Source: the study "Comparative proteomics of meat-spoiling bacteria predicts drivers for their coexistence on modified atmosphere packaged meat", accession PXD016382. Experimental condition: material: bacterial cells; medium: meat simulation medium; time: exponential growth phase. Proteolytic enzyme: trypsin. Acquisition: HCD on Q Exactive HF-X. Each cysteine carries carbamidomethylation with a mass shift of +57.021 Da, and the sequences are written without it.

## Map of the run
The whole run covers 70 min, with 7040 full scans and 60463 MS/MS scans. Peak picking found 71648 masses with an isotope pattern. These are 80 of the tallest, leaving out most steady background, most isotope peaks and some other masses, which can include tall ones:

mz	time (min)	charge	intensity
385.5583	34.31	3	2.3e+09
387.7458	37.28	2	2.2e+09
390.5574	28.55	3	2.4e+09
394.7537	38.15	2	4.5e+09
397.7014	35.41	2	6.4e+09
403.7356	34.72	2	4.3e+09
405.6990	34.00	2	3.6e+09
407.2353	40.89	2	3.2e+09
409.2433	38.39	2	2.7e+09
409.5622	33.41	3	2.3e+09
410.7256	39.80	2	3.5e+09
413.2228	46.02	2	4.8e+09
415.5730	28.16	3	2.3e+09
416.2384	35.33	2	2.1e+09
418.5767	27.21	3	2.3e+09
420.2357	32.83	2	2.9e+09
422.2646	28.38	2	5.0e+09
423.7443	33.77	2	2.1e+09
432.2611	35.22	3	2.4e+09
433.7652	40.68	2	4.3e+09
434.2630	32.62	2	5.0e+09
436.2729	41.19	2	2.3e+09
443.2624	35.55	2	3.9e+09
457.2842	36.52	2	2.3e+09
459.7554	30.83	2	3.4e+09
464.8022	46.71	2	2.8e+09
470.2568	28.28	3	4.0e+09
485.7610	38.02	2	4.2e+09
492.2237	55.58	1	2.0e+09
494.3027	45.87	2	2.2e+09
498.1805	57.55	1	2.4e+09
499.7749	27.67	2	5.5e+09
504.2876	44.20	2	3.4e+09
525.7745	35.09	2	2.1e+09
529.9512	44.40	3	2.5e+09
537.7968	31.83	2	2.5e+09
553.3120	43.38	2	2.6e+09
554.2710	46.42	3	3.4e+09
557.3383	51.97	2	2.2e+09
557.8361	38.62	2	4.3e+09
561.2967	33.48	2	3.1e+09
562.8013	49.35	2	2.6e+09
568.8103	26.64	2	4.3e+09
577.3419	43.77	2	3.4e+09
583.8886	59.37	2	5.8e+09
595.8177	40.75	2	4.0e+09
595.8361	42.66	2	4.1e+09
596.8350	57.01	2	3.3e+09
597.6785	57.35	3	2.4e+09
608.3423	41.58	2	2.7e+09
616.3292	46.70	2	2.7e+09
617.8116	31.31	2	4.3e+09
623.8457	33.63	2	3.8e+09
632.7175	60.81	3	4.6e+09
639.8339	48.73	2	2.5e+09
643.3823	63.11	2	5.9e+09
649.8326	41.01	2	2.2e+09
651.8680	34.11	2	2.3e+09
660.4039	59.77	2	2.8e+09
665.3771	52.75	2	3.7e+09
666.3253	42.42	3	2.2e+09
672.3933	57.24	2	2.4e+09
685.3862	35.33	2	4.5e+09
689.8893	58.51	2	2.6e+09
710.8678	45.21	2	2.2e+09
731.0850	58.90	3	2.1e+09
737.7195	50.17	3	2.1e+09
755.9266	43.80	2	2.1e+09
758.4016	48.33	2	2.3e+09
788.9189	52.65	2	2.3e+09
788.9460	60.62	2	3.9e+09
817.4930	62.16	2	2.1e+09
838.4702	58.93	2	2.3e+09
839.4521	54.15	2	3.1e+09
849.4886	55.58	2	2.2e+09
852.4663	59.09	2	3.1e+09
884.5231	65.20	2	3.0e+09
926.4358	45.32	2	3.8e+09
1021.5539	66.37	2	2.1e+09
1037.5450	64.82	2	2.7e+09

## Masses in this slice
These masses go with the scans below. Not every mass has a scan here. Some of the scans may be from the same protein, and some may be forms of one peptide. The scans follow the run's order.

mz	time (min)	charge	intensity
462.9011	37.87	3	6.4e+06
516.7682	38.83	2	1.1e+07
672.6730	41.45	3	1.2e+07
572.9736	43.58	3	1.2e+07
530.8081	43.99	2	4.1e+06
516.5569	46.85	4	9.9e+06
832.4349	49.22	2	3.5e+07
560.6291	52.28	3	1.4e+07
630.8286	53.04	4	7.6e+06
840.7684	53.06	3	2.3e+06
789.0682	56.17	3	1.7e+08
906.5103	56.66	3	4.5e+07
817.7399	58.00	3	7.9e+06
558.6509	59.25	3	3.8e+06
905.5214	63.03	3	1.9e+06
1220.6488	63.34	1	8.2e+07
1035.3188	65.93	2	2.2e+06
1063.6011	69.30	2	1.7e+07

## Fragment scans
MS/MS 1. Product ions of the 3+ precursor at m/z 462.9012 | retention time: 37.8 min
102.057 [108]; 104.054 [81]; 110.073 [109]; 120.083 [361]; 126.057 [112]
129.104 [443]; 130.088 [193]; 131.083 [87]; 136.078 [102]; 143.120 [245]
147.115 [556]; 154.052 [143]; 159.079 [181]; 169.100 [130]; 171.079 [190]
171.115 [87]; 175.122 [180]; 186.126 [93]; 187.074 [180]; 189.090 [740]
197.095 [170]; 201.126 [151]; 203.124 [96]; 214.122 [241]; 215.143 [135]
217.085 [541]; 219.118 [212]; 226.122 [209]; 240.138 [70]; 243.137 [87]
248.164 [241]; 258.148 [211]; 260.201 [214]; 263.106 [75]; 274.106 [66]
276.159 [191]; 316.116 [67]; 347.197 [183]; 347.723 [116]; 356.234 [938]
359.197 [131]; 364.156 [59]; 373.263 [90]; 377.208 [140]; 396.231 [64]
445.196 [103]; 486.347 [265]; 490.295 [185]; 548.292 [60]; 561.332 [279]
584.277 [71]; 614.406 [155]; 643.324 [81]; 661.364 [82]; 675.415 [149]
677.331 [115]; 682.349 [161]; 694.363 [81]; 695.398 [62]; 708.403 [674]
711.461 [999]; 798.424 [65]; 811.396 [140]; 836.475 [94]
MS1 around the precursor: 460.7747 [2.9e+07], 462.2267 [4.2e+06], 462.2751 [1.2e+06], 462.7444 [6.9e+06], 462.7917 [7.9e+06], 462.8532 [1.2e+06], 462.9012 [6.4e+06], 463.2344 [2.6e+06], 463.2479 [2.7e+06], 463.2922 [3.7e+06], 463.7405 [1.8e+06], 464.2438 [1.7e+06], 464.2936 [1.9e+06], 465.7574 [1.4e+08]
Proposed sequence: TGDLMAHATNDLK
Probability correct: 90%
Assigned peaks: immonium M at 104.054, immonium H at 110.073, y1-H2O at 129.104, y1-NH3 at 130.088, a2 at 131.083, y1 at 147.115, b2 at 159.079, y2 at 260.201, b3 at 274.106, y10-H2O²⁺ at 548.292, y12²⁺ at 643.324, y6 at 661.364, y7 at 798.424

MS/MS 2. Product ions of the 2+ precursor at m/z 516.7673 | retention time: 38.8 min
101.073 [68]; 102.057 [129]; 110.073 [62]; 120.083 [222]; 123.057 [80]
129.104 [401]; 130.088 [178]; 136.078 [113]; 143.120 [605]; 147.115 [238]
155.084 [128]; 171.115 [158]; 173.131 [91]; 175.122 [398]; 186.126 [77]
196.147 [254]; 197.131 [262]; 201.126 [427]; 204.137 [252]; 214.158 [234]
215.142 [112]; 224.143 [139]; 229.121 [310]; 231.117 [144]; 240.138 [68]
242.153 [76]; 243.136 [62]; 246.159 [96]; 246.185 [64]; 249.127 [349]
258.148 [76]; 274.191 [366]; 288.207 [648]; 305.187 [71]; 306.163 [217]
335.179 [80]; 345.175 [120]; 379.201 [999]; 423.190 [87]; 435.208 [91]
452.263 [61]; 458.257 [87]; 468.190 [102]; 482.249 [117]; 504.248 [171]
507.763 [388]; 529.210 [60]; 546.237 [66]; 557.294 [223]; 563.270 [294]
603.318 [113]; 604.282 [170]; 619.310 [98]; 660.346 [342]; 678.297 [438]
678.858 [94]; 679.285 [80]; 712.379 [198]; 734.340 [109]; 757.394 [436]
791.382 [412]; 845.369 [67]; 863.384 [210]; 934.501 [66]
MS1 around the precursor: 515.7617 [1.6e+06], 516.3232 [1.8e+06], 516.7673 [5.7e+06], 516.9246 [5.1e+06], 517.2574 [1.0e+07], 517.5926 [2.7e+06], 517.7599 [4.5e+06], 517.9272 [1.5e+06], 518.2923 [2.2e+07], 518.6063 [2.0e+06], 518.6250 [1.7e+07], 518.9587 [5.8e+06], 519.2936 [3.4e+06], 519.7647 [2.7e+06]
Proposed sequence: QLLDQEMR
Probability correct: 99%
Assigned peaks: a1 at 101.073, immonium E at 102.057, y1 at 175.122, a2 at 214.158, b2-H2O at 224.143, b2 at 242.153, y2 at 306.163, y3 at 435.208, prec-H2O²⁺ at 507.763, y4-NH3 at 546.237, y4 at 563.270, y5 at 678.297, y6 at 791.382

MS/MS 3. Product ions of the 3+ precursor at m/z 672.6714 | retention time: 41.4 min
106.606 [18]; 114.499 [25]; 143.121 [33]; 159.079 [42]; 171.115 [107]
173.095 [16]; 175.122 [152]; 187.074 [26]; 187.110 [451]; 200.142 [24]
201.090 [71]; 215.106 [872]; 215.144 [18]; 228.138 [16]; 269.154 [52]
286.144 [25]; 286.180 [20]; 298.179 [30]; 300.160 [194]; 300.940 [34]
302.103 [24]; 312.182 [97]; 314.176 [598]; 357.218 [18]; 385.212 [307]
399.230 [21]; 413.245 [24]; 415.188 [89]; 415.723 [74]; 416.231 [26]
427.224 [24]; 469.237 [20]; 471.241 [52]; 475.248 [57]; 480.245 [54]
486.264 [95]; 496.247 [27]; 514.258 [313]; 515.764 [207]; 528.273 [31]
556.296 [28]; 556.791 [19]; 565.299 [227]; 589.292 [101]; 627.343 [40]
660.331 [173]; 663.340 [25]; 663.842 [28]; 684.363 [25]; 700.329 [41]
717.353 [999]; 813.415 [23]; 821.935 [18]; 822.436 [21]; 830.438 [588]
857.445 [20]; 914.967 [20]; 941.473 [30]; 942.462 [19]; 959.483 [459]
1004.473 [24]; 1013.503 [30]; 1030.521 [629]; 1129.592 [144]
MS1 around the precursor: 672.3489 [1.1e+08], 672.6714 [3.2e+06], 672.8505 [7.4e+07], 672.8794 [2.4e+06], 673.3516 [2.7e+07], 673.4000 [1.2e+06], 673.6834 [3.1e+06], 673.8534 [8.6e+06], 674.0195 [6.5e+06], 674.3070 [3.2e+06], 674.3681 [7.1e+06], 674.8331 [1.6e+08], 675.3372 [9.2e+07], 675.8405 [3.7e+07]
Proposed sequence: DADAANEVIRNDEVINEK selected as M+1
Probability correct: 35%
Not ruled out: none of these [65%]
Assigned peaks: a2 at 159.079, b2 at 187.074, b3 at 302.103, y4-NH3 at 486.264, y14-NH3²⁺ at 813.415, y14²⁺ at 821.935, y14²⁺ 13C at 822.436, y16²⁺ at 914.967, y17-H2O²⁺ at 941.473, y8-H2O at 942.462

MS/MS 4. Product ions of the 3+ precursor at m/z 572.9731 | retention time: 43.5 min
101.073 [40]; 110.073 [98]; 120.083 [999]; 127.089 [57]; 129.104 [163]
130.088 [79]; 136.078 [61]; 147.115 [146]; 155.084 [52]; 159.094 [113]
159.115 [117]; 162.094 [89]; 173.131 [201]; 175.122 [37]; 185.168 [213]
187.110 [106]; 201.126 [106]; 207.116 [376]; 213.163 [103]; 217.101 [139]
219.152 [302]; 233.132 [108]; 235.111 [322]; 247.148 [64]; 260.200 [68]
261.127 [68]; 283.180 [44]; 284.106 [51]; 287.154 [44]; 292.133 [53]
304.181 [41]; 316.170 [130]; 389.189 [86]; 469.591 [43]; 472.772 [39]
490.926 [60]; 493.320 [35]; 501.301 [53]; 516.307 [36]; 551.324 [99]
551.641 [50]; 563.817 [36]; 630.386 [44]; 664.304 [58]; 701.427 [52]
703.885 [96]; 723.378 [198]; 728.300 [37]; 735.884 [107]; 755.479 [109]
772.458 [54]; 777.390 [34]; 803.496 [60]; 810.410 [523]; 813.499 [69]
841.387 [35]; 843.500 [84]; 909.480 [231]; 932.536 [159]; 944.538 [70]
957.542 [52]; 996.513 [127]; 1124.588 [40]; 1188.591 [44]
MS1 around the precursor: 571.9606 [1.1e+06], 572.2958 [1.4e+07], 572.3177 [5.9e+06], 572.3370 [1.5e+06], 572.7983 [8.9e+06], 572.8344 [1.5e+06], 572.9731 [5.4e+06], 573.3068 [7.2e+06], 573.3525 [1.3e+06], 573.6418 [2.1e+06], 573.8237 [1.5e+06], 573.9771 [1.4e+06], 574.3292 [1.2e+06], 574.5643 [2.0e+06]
Proposed sequence: FVGPKPIHLDM[+15.9949]FGDK
Probability correct: 90%
Assigned peaks: immonium H at 110.073, immonium F at 120.083, y1-H2O at 129.104, y1-NH3 at 130.088, y1 at 147.115, a2 at 219.152, b2 at 247.148, internal-GPK at 283.180, y13³⁺ at 490.926, prec-CH4SO³⁺ at 551.641, y6-CH4SO at 664.304, y13-CH4SO²⁺ at 703.885, y6 at 728.300, y13²⁺ at 735.884, b14-NH3²⁺ at 777.390, y7 at 841.387, y10-CH4SO at 1124.588, y10 at 1188.591

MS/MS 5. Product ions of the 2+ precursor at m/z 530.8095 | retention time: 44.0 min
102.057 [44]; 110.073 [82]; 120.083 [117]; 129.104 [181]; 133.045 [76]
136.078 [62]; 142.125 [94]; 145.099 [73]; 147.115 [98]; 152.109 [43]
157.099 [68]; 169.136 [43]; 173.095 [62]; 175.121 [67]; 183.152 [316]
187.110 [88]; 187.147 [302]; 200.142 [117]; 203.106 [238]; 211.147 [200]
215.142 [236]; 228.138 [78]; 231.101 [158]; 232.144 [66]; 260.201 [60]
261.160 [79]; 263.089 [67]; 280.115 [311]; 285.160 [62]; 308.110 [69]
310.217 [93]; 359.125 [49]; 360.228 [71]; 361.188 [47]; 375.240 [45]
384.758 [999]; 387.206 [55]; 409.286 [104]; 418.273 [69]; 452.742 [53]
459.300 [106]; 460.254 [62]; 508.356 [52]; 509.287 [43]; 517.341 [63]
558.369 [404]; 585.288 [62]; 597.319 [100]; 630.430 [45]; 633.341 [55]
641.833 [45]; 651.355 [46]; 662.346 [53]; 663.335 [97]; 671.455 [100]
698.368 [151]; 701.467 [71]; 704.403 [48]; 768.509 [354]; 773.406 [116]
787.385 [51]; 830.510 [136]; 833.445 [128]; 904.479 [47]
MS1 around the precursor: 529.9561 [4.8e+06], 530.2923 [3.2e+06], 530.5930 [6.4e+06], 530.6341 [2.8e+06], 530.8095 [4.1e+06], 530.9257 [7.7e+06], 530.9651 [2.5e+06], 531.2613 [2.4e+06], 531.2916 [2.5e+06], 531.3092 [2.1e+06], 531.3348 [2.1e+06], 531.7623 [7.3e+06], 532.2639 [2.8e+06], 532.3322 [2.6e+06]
Proposed sequence: TEEAIVSALK
Probability correct: 90%
Assigned peaks: immonium E at 102.057, y1-H2O at 129.104, y1 at 147.115, a2 at 203.106, b2 at 231.101, y2 at 260.201, y4 at 418.273, y5 at 517.341, y6 at 630.430, y7 at 701.467, y8 at 830.510

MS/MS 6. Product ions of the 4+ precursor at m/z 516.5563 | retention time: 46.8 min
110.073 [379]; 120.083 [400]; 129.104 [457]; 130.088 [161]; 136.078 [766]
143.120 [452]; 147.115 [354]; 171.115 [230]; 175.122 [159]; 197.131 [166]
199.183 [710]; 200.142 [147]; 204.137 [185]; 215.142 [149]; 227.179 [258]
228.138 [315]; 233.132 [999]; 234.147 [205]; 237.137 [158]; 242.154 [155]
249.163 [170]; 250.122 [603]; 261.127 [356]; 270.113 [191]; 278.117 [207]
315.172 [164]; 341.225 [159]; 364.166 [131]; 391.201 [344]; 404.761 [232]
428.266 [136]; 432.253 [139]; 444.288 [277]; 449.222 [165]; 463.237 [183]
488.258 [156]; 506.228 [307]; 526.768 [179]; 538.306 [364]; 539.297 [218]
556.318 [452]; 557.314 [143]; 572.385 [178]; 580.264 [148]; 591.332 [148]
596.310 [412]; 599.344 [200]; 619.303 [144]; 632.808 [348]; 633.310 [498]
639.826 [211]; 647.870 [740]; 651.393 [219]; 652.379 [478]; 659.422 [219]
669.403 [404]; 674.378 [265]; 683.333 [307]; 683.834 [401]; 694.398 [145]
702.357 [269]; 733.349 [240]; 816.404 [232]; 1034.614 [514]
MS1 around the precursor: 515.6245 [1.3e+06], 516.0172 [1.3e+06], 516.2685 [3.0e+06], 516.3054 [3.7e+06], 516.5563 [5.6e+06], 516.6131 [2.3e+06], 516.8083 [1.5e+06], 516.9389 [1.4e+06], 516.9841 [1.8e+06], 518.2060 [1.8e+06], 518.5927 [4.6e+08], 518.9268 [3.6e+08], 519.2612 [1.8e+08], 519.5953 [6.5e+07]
Proposed sequence: QILSNIVPYPEHVKPISK selected as M+1
Probability correct: 99%
Assigned peaks: immonium H at 110.073, y1-H2O at 129.104, y1-NH3 at 130.088, immonium Y at 136.078, y1 at 147.115, y2 at 234.147, b2 at 242.154, internal-LSN at 315.172, internal-PEH at 364.166, y7²⁺ at 404.761, y11³⁺ at 432.253, y4 at 444.288, internal-PEHV at 463.237, b5-H2O at 538.306, b5 at 556.318, y5 at 572.385, internal-PEHVK at 591.332, y10²⁺ at 599.344, y11²⁺ at 647.870, b6-H2O at 651.393, b6-NH3 at 652.379, b6 at 669.403, y9 at 1034.614

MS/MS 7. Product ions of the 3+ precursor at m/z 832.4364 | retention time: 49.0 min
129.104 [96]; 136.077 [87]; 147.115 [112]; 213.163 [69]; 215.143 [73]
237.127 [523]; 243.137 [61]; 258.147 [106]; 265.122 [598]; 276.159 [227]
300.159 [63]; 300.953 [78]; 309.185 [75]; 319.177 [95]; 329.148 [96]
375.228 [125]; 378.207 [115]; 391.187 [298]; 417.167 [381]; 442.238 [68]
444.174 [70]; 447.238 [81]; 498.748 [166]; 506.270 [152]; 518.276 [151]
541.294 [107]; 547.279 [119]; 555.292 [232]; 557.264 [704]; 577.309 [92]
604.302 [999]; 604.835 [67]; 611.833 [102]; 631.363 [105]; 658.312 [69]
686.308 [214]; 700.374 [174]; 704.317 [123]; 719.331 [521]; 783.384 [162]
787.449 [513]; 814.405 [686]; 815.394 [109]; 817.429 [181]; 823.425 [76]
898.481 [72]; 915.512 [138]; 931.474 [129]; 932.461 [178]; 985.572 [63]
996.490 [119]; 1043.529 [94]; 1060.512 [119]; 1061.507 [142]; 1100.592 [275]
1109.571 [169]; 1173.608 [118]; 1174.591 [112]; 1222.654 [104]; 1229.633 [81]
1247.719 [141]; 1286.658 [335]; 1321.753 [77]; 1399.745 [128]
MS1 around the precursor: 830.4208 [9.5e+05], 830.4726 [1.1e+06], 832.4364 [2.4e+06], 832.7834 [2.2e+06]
Proposed sequence: LSSVQHSEQILVLEN[+0.9840]GELAQSGR
Probability correct: 95%
Assigned peaks: y3 at 319.177, y4 at 447.238, b9²⁺ at 498.748, y5 at 518.276, b10²⁺ at 555.292, b11²⁺ at 611.833, y6 at 631.363, y8 at 817.429, y9 at 932.461, b9 at 996.490, y10 at 1061.507, b10 at 1109.571, y11 at 1174.591, b11 at 1222.654

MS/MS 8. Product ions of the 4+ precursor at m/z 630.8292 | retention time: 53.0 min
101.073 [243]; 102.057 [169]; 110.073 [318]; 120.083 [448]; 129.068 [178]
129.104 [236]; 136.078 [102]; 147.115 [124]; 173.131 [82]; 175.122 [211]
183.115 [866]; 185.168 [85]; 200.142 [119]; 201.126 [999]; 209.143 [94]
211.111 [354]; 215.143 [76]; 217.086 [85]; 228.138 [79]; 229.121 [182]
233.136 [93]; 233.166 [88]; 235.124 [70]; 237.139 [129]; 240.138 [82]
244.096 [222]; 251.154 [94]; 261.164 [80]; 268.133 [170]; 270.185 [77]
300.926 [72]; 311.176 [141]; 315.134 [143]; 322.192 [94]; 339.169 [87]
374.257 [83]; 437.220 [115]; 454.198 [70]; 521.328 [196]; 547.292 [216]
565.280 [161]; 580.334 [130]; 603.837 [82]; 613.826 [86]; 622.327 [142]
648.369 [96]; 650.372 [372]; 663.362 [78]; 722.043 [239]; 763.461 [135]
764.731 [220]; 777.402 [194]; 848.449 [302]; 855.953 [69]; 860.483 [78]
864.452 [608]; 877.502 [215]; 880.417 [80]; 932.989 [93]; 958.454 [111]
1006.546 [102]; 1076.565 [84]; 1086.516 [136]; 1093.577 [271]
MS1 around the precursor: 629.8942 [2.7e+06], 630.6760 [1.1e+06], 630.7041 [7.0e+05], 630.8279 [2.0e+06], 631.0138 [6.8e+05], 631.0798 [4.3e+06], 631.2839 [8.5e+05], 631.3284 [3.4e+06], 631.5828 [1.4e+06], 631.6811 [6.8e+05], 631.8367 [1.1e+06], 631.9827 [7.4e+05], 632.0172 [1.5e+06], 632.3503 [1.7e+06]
Proposed sequence: EVGADAIHPGYGFLSENLEFAKR
Probability correct: 99%
Assigned peaks: internal-GA-CO at 101.073, a1 at 102.057, immonium H at 110.073, immonium F at 120.083, internal-GA at 129.068, immonium Y at 136.078, y1 at 175.122, internal-AK at 200.142, a2 at 201.126, b2-H2O at 211.111, internal-SE at 217.086, internal-NL at 228.138, b2 at 229.121, internal-HP at 235.124, internal-EN at 244.096, internal-IH at 251.154, y4²⁺ at 261.164, b3-H2O at 268.133, internal-GADA at 315.134, internal-AIH at 322.192, b4-H2O at 339.169, y3 at 374.257, internal-DAIH at 437.220, b5-H2O at 454.198, y4 at 521.328, y9²⁺ at 547.292, y10²⁺ at 603.837, y16³⁺ at 622.327, y5 at 650.372, y19³⁺ at 722.043, y6 at 763.461, y21³⁺ at 764.731, y7-NH3 at 860.483, y15²⁺ at 864.452, y7 at 877.502, y16²⁺ at 932.989, y8 at 1006.546, y9-NH3 at 1076.565, y9 at 1093.577

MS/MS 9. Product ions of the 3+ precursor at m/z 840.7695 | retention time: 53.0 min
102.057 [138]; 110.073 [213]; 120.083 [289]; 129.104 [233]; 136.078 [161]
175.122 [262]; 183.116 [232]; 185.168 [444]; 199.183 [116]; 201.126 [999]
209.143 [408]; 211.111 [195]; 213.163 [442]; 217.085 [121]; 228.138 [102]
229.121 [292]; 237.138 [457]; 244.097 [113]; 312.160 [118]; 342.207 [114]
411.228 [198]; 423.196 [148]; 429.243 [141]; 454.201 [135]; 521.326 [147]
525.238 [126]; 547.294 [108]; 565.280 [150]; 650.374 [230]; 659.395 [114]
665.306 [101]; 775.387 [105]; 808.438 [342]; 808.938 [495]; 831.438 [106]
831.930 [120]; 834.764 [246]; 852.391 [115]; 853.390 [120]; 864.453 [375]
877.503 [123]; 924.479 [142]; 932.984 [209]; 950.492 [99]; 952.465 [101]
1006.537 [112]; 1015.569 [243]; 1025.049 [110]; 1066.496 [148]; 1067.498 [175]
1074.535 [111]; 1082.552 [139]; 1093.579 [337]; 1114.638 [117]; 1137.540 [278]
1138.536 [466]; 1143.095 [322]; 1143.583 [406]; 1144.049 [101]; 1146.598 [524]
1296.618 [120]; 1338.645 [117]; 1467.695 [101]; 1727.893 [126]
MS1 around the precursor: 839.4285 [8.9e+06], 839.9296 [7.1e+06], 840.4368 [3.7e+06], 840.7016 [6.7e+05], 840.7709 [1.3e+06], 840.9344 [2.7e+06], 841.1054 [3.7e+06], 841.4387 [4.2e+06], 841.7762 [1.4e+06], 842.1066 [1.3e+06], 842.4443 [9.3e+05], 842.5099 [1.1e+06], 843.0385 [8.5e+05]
Same neutral mass as scan 8, at another charge and at about the same time. Recurring here: that scan's y4, y5, y7, y8, y9, y9²⁺, y15²⁺ and y16²⁺.
Proposed sequence: EVGADAIHPGYGFLSENLEFAKR
Probability correct: 99%
Assigned peaks: a1 at 102.057, immonium H at 110.073, immonium F at 120.083, immonium Y at 136.078, y1 at 175.122, a2 at 201.126, b2-H2O at 211.111, internal-VGA at 228.138, b2 at 229.121, internal-GAD at 244.097, b5-H2O at 454.201, y4 at 521.326, b6-H2O at 525.238, y9²⁺ at 547.294, y5 at 650.374, b8-H2O at 775.387, prec-H2O³⁺ at 834.764, y15²⁺ at 864.453, y7 at 877.503, y16-NH3²⁺ at 924.479, y16²⁺ at 932.984, y8 at 1006.537, y18²⁺ at 1025.049, y19²⁺ at 1082.552, y9 at 1093.579, y21²⁺ at 1146.598, b13-H2O at 1296.618, y15 at 1727.893

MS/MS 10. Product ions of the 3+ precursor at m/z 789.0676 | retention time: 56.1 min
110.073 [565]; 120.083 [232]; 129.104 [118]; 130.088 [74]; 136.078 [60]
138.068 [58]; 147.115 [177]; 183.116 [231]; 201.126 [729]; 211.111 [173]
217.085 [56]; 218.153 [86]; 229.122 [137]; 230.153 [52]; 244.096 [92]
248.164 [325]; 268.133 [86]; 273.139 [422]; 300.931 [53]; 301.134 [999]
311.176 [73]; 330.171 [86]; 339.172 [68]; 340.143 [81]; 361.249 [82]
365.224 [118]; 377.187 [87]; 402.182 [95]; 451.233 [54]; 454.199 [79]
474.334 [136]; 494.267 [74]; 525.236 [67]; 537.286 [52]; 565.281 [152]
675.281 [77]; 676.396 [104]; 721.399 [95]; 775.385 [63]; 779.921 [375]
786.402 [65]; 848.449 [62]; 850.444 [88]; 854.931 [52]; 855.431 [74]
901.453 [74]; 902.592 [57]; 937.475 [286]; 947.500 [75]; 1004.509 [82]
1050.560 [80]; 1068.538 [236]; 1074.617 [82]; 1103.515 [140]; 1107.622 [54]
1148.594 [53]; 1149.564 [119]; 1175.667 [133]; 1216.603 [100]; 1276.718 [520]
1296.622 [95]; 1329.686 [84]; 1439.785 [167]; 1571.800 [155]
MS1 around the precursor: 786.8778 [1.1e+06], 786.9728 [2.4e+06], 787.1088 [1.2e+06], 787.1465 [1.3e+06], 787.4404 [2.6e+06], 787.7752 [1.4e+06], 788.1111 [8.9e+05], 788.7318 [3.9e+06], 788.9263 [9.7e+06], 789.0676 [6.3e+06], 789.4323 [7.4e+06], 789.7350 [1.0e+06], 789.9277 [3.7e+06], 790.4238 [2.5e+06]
Proposed sequence: EVGADAIHPGYGFLSENLEFAK selected as M+1
Probability correct: 99%
Assigned peaks: immonium H at 110.073, immonium F at 120.083, y1-H2O at 129.104, y1-NH3 at 130.088, immonium Y at 136.078, y1 at 147.115, y3²⁺ at 183.116, a2 at 201.126, b2-H2O at 211.111, internal-SE at 217.085, y2 at 218.153, b2 at 229.122, internal-EN at 244.096, b3-H2O at 268.133, internal-LSE at 330.171, b4-H2O at 339.172, y3 at 365.224, b5-H2O at 454.199, y4 at 494.267, b6-H2O at 525.236, y6 at 721.399, b8-H2O at 775.385, y14²⁺ at 786.402, y7 at 850.444, y15²⁺ at 854.931, y15²⁺ 13C at 855.431, y8 at 937.475, y18²⁺ at 1004.509, y9 at 1050.560, y20²⁺ at 1068.538, b13-H2O at 1296.622, y14 at 1571.800

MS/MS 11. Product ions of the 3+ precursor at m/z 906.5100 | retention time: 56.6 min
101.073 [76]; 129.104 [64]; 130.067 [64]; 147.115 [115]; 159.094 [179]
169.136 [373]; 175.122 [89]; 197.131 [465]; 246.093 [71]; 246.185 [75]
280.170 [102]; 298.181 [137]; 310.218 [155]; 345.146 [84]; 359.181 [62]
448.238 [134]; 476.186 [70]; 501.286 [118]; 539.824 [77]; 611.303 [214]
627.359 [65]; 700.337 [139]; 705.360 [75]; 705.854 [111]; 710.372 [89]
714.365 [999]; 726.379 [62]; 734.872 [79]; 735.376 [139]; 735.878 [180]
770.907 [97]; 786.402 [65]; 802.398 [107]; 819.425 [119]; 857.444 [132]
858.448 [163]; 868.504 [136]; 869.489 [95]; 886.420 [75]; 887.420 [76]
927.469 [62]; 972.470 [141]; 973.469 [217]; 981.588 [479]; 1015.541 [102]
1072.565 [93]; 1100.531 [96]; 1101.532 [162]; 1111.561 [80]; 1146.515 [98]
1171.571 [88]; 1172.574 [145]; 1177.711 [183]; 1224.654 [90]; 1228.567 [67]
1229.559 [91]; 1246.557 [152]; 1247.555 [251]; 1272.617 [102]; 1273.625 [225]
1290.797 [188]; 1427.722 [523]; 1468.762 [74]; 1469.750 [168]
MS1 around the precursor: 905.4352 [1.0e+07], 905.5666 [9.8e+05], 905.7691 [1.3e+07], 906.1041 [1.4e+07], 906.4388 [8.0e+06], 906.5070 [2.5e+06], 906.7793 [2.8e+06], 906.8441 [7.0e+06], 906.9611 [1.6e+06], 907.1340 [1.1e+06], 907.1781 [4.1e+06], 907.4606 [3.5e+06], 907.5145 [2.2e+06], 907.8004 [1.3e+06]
Proposed sequence: AKEQAVLAGIPVIPGSNGPVSDLEEVK
Probability correct: 90%
Assigned peaks: immonium Q at 101.073, y1-H2O at 129.104, y1 at 147.115, y2 at 246.185, internal-IPV at 310.218, b11²⁺ at 539.824, b6 at 627.359, y14-H2O²⁺ at 705.360, y14-NH3²⁺ at 705.854, y14²⁺ at 714.365, y15²⁺ at 770.907, y7-NH3 at 802.398, y7 at 819.425, b9 at 868.504, b10 at 981.588, y9 at 1015.541, y10 at 1072.565, b12 at 1177.711, b13 at 1290.797, y14 at 1427.722
Probably mixed in: DTQMLLQQETMALYK (2+, m/z 906.96): b3 at 345.146, b4 at 476.186, y9 at 1111.561, y10 at 1224.654

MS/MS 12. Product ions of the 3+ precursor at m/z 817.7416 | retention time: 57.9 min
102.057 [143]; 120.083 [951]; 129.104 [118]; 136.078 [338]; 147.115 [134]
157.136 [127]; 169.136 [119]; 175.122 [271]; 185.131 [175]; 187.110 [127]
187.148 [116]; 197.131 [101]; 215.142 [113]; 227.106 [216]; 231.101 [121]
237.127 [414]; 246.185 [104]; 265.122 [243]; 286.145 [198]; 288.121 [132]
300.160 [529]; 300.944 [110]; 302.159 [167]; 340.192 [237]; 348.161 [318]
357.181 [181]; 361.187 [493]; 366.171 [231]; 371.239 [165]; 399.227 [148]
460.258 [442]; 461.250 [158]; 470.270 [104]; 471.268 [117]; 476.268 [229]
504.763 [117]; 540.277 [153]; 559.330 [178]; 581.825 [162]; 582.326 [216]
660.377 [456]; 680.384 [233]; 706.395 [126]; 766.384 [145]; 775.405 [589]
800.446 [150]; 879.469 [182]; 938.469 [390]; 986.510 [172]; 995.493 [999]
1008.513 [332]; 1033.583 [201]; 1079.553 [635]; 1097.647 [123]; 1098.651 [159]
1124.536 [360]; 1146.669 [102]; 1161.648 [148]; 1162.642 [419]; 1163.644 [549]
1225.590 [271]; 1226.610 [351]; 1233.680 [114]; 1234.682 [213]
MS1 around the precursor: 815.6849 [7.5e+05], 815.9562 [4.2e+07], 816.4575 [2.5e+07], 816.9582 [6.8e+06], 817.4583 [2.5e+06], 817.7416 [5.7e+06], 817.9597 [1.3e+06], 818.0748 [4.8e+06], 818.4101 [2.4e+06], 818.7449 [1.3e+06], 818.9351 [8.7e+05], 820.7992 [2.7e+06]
Proposed sequence: LTAIHDDIEAFTEGYDTVVGER
Probability correct: 99%
Assigned peaks: immonium E at 102.057, immonium F at 120.083, immonium Y at 136.078, internal-AI-CO at 157.136, y1 at 175.122, internal-AI at 185.131, a2 at 187.148, b2-H2O at 197.131, b2 at 215.142, internal-TE at 231.101, internal-VGE at 286.145, internal-TEG at 288.121, internal-EAF at 348.161, y3 at 361.187, y4 at 460.258, internal-IEAF at 461.250, b9²⁺ at 504.763, b10²⁺ at 540.277, y5 at 559.330, y6 at 660.377, b7 at 766.384, y7 at 775.405, b8 at 879.469, y8 at 938.469, y9 at 995.493, b9 at 1008.513, b10 at 1079.553, y10 at 1124.536, y11 at 1225.590

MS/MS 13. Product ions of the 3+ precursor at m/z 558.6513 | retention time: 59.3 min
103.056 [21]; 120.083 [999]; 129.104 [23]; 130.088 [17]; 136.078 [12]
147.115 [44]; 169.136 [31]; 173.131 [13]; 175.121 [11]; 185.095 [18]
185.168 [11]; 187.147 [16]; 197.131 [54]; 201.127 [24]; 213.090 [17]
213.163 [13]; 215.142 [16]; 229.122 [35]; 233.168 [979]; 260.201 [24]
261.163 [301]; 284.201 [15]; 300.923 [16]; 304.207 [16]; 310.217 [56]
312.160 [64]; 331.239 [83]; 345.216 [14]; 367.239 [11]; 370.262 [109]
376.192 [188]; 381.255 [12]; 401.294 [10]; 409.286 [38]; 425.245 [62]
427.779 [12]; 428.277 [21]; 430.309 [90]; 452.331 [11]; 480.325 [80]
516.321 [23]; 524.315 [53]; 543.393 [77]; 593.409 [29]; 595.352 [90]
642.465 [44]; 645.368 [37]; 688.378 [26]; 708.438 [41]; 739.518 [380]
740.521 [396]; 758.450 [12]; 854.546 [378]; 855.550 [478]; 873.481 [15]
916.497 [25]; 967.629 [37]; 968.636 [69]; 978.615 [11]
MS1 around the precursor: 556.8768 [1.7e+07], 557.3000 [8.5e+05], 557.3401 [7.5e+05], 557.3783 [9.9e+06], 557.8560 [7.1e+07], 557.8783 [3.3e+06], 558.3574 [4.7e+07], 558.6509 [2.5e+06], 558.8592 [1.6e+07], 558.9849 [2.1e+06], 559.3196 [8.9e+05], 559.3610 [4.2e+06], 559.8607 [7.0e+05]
Proposed sequence: KPIDAYLDIEDIIR
Probability correct: 90%
Assigned peaks: immonium Y at 136.078, y1 at 175.121, y3 at 401.294, y4 at 516.321, y5 at 645.368, b6 at 688.378, y6 at 758.450, y7 at 873.481, b8 at 916.497

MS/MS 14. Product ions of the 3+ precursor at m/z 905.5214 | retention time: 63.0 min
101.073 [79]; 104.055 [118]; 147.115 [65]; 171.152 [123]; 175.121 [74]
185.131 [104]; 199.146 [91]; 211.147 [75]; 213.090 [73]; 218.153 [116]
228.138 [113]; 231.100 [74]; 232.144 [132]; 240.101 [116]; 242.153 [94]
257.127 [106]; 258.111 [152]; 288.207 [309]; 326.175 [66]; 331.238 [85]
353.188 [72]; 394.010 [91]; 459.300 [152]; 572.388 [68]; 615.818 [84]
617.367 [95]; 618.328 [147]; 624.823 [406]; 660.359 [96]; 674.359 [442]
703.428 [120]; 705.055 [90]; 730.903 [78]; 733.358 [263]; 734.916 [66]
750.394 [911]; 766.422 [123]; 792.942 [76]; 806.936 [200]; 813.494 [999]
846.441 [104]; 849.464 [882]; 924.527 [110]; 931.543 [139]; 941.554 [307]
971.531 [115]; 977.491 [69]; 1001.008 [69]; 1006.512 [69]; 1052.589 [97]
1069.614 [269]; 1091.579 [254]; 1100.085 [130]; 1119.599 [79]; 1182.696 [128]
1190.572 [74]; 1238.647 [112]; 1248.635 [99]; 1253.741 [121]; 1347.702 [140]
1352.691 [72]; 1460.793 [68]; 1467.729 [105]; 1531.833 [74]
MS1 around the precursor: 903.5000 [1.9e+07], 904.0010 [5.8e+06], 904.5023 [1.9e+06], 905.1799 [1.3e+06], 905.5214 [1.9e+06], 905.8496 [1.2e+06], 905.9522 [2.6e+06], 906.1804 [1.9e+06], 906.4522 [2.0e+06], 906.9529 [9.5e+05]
Proposed sequence: EQQLEQHIIEVIALQQPVTLDLR selected as M+1
Probability correct: 98%
Assigned peaks: immonium Q at 101.073, y1 at 175.121, internal-IA at 185.131, b2-H2O at 240.101, internal-QL at 242.153, internal-QQ at 257.127, b2 at 258.111, y2 at 288.207, b10-H2O²⁺ at 615.818, y5 at 617.367, b10²⁺ at 624.823, b11²⁺ at 674.359, b12²⁺ at 730.903, b13²⁺ at 766.422, y7 at 813.494, y8-NH3 at 924.527, y8 at 941.554, b8 at 1006.512, y9-NH3 at 1052.589, y9 at 1069.614, b9 at 1119.599, y10 at 1182.696, b10 at 1248.635, y11 at 1253.741, b11 at 1347.702, b12 at 1460.793, b13 at 1531.833

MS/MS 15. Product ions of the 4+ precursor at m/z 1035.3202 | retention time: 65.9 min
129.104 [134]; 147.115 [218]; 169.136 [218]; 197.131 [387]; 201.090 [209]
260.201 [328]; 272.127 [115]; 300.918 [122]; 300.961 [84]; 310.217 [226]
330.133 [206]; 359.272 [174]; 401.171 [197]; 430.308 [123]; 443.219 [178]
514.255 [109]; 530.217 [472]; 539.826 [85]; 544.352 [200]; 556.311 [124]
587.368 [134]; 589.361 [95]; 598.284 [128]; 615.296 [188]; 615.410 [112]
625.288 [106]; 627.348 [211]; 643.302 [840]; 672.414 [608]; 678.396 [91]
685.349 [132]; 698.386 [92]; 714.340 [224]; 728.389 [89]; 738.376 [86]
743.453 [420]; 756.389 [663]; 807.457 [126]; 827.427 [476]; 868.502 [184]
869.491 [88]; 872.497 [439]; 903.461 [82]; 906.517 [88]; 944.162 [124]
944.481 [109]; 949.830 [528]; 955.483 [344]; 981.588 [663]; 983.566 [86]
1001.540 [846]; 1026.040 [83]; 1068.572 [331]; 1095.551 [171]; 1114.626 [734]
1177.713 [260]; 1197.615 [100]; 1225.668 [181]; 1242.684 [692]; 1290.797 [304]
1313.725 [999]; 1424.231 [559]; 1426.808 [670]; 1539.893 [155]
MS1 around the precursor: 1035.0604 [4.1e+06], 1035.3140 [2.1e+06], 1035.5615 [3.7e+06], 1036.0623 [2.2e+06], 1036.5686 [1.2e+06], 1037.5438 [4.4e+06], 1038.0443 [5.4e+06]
Proposed sequence: AKEQAVLAGIPVIPGSNGPVSDLEEVKAFANEVGYPIMVK selected as M+1
Probability correct: 80%
Not ruled out: AKEQAVLAGIPVIPGSN[+0.9840]GPVSDLEEVKAFANEVGYPIMVK [5%]
The extra dalton could be deamidation or an isotope peak.
Assigned peaks for the first candidate: y1-H2O at 129.104, y1 at 147.115, b11²⁺ at 539.826, y5 at 587.368, b12²⁺ at 589.361, y7 at 807.457, b9 at 868.502, y8 at 906.517, y27³⁺ at 949.830, b10 at 981.588, b12 at 1177.713, b13 at 1290.797, y27²⁺ at 1424.231

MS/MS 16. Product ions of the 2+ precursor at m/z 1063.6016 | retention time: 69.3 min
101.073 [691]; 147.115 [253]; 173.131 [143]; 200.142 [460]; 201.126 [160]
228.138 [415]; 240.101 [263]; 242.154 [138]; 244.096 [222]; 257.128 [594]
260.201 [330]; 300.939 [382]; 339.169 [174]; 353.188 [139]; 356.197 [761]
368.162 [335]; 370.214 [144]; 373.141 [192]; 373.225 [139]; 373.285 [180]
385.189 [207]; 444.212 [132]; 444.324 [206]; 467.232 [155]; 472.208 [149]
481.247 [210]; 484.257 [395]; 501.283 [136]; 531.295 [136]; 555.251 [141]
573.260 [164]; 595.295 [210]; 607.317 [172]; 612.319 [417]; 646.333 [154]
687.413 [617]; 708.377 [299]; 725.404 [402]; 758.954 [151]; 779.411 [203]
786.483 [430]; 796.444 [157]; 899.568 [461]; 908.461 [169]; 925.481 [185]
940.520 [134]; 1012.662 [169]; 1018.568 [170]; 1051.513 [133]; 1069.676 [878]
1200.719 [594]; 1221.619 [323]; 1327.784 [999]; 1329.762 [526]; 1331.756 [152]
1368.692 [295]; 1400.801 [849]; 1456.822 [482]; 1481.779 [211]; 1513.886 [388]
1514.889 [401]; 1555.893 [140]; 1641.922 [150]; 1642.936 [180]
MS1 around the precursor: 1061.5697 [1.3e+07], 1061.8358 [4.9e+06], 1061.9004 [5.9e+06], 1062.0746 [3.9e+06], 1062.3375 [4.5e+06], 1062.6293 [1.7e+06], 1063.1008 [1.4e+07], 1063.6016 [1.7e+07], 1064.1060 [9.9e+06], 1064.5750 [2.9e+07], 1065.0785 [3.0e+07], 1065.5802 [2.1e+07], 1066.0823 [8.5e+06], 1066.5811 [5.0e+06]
Proposed sequence: NLQQQLAEMGLLVNEAILK selected as M+1
Probability correct: 99%
Assigned peaks: immonium Q at 101.073, y1 at 147.115, a2 at 200.142, b2 at 228.138, internal-LQ at 242.154, internal-NE at 244.096, internal-QQ at 257.128, y2 at 260.201, b3-NH3 at 339.169, b3 at 356.197, internal-LQQ at 370.214, y3 at 373.285, internal-QQQ at 385.189, y4 at 444.324, b4-NH3 at 467.232, b4 at 484.257, b5-NH3 at 595.295, b5 at 612.319, y6 at 687.413, b6-NH3 at 708.377, b6 at 725.404, b7-NH3 at 779.411, y7 at 786.483, b7 at 796.444, y8 at 899.568, b8-NH3 at 908.461, b8 at 925.481, y9 at 1012.662, y10 at 1069.676, y11 at 1200.719, y12 at 1329.762, y13 at 1400.801, y14 at 1513.886, y14 13C at 1514.889

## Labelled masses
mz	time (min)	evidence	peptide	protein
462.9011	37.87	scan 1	TGDLMAHATNDLK	bmrC
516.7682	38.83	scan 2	QLLDQEMR	phoU
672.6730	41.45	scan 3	DADAANEVIRNDEVINEK selected as M+1 (only a guess)	phoU, if the peptide is right
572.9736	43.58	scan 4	FVGPKPIHLDM[+15.9949]FGDK	Pyruvate carboxylase (A0A1D2LTM3)
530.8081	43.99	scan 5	TEEAIVSALK	bmrC
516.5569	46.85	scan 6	QILSNIVPYPEHVKPISK selected as M+1	phoU
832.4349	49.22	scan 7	LSSVQHSEQILVLEN[+0.9840]GELAQSGR	bmrC
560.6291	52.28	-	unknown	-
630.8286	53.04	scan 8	EVGADAIHPGYGFLSENLEFAKR	Pyruvate carboxylase (A0A1D2LTM3)
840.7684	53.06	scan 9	EVGADAIHPGYGFLSENLEFAKR	Pyruvate carboxylase (A0A1D2LTM3)
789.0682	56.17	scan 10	EVGADAIHPGYGFLSENLEFAK selected as M+1	Pyruvate carboxylase (A0A1D2LTM3)
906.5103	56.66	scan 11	AKEQAVLAGIPVIPGSNGPVSDLEEVK	Pyruvate carboxylase (A0A1D2LTM3)
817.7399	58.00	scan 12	LTAIHDDIEAFTEGYDTVVGER	bmrC
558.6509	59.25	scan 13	KPIDAYLDIEDIIR	Pyruvate carboxylase (A0A1D2LTM3)
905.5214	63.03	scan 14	EQQLEQHIIEVIALQQPVTLDLR selected as M+1	phoU
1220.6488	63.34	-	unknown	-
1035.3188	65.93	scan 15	AKEQAVLAGIPVIPGSNGPVSDLEEVKAFANEVGYPIMVK selected as M+1 (uncertain)	Pyruvate carboxylase (A0A1D2LTM3)
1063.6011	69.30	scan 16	NLQQQLAEMGLLVNEAILK selected as M+1	phoU

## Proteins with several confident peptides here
- Scans 1, 5, 7 and 12: 4 peptides of Efflux ABC transporter (ATP-binding protein) (bmrC, A0A2X0QUT4). These scans cover residues 113-125, 448-469, 507-516 and 531-553 of its 582 residues.
- Scans 2, 6, 14 and 16: 4 peptides of Phosphate-specific transport system accessory protein PhoU (phoU, A0A1D2LIX4). These scans cover residues 5-31, 58-80 and 167-184 of its 221 residues. Scan 3 may belong here too.
- Scans 4, 8, 9, 10, 11, 13 and 15: 6 peptides of Pyruvate carboxylase (CNY62_02285, A0A1D2LTM3). These scans cover residues 58-71, 75-97, 105-119 and 122-161 of its 1144 residues.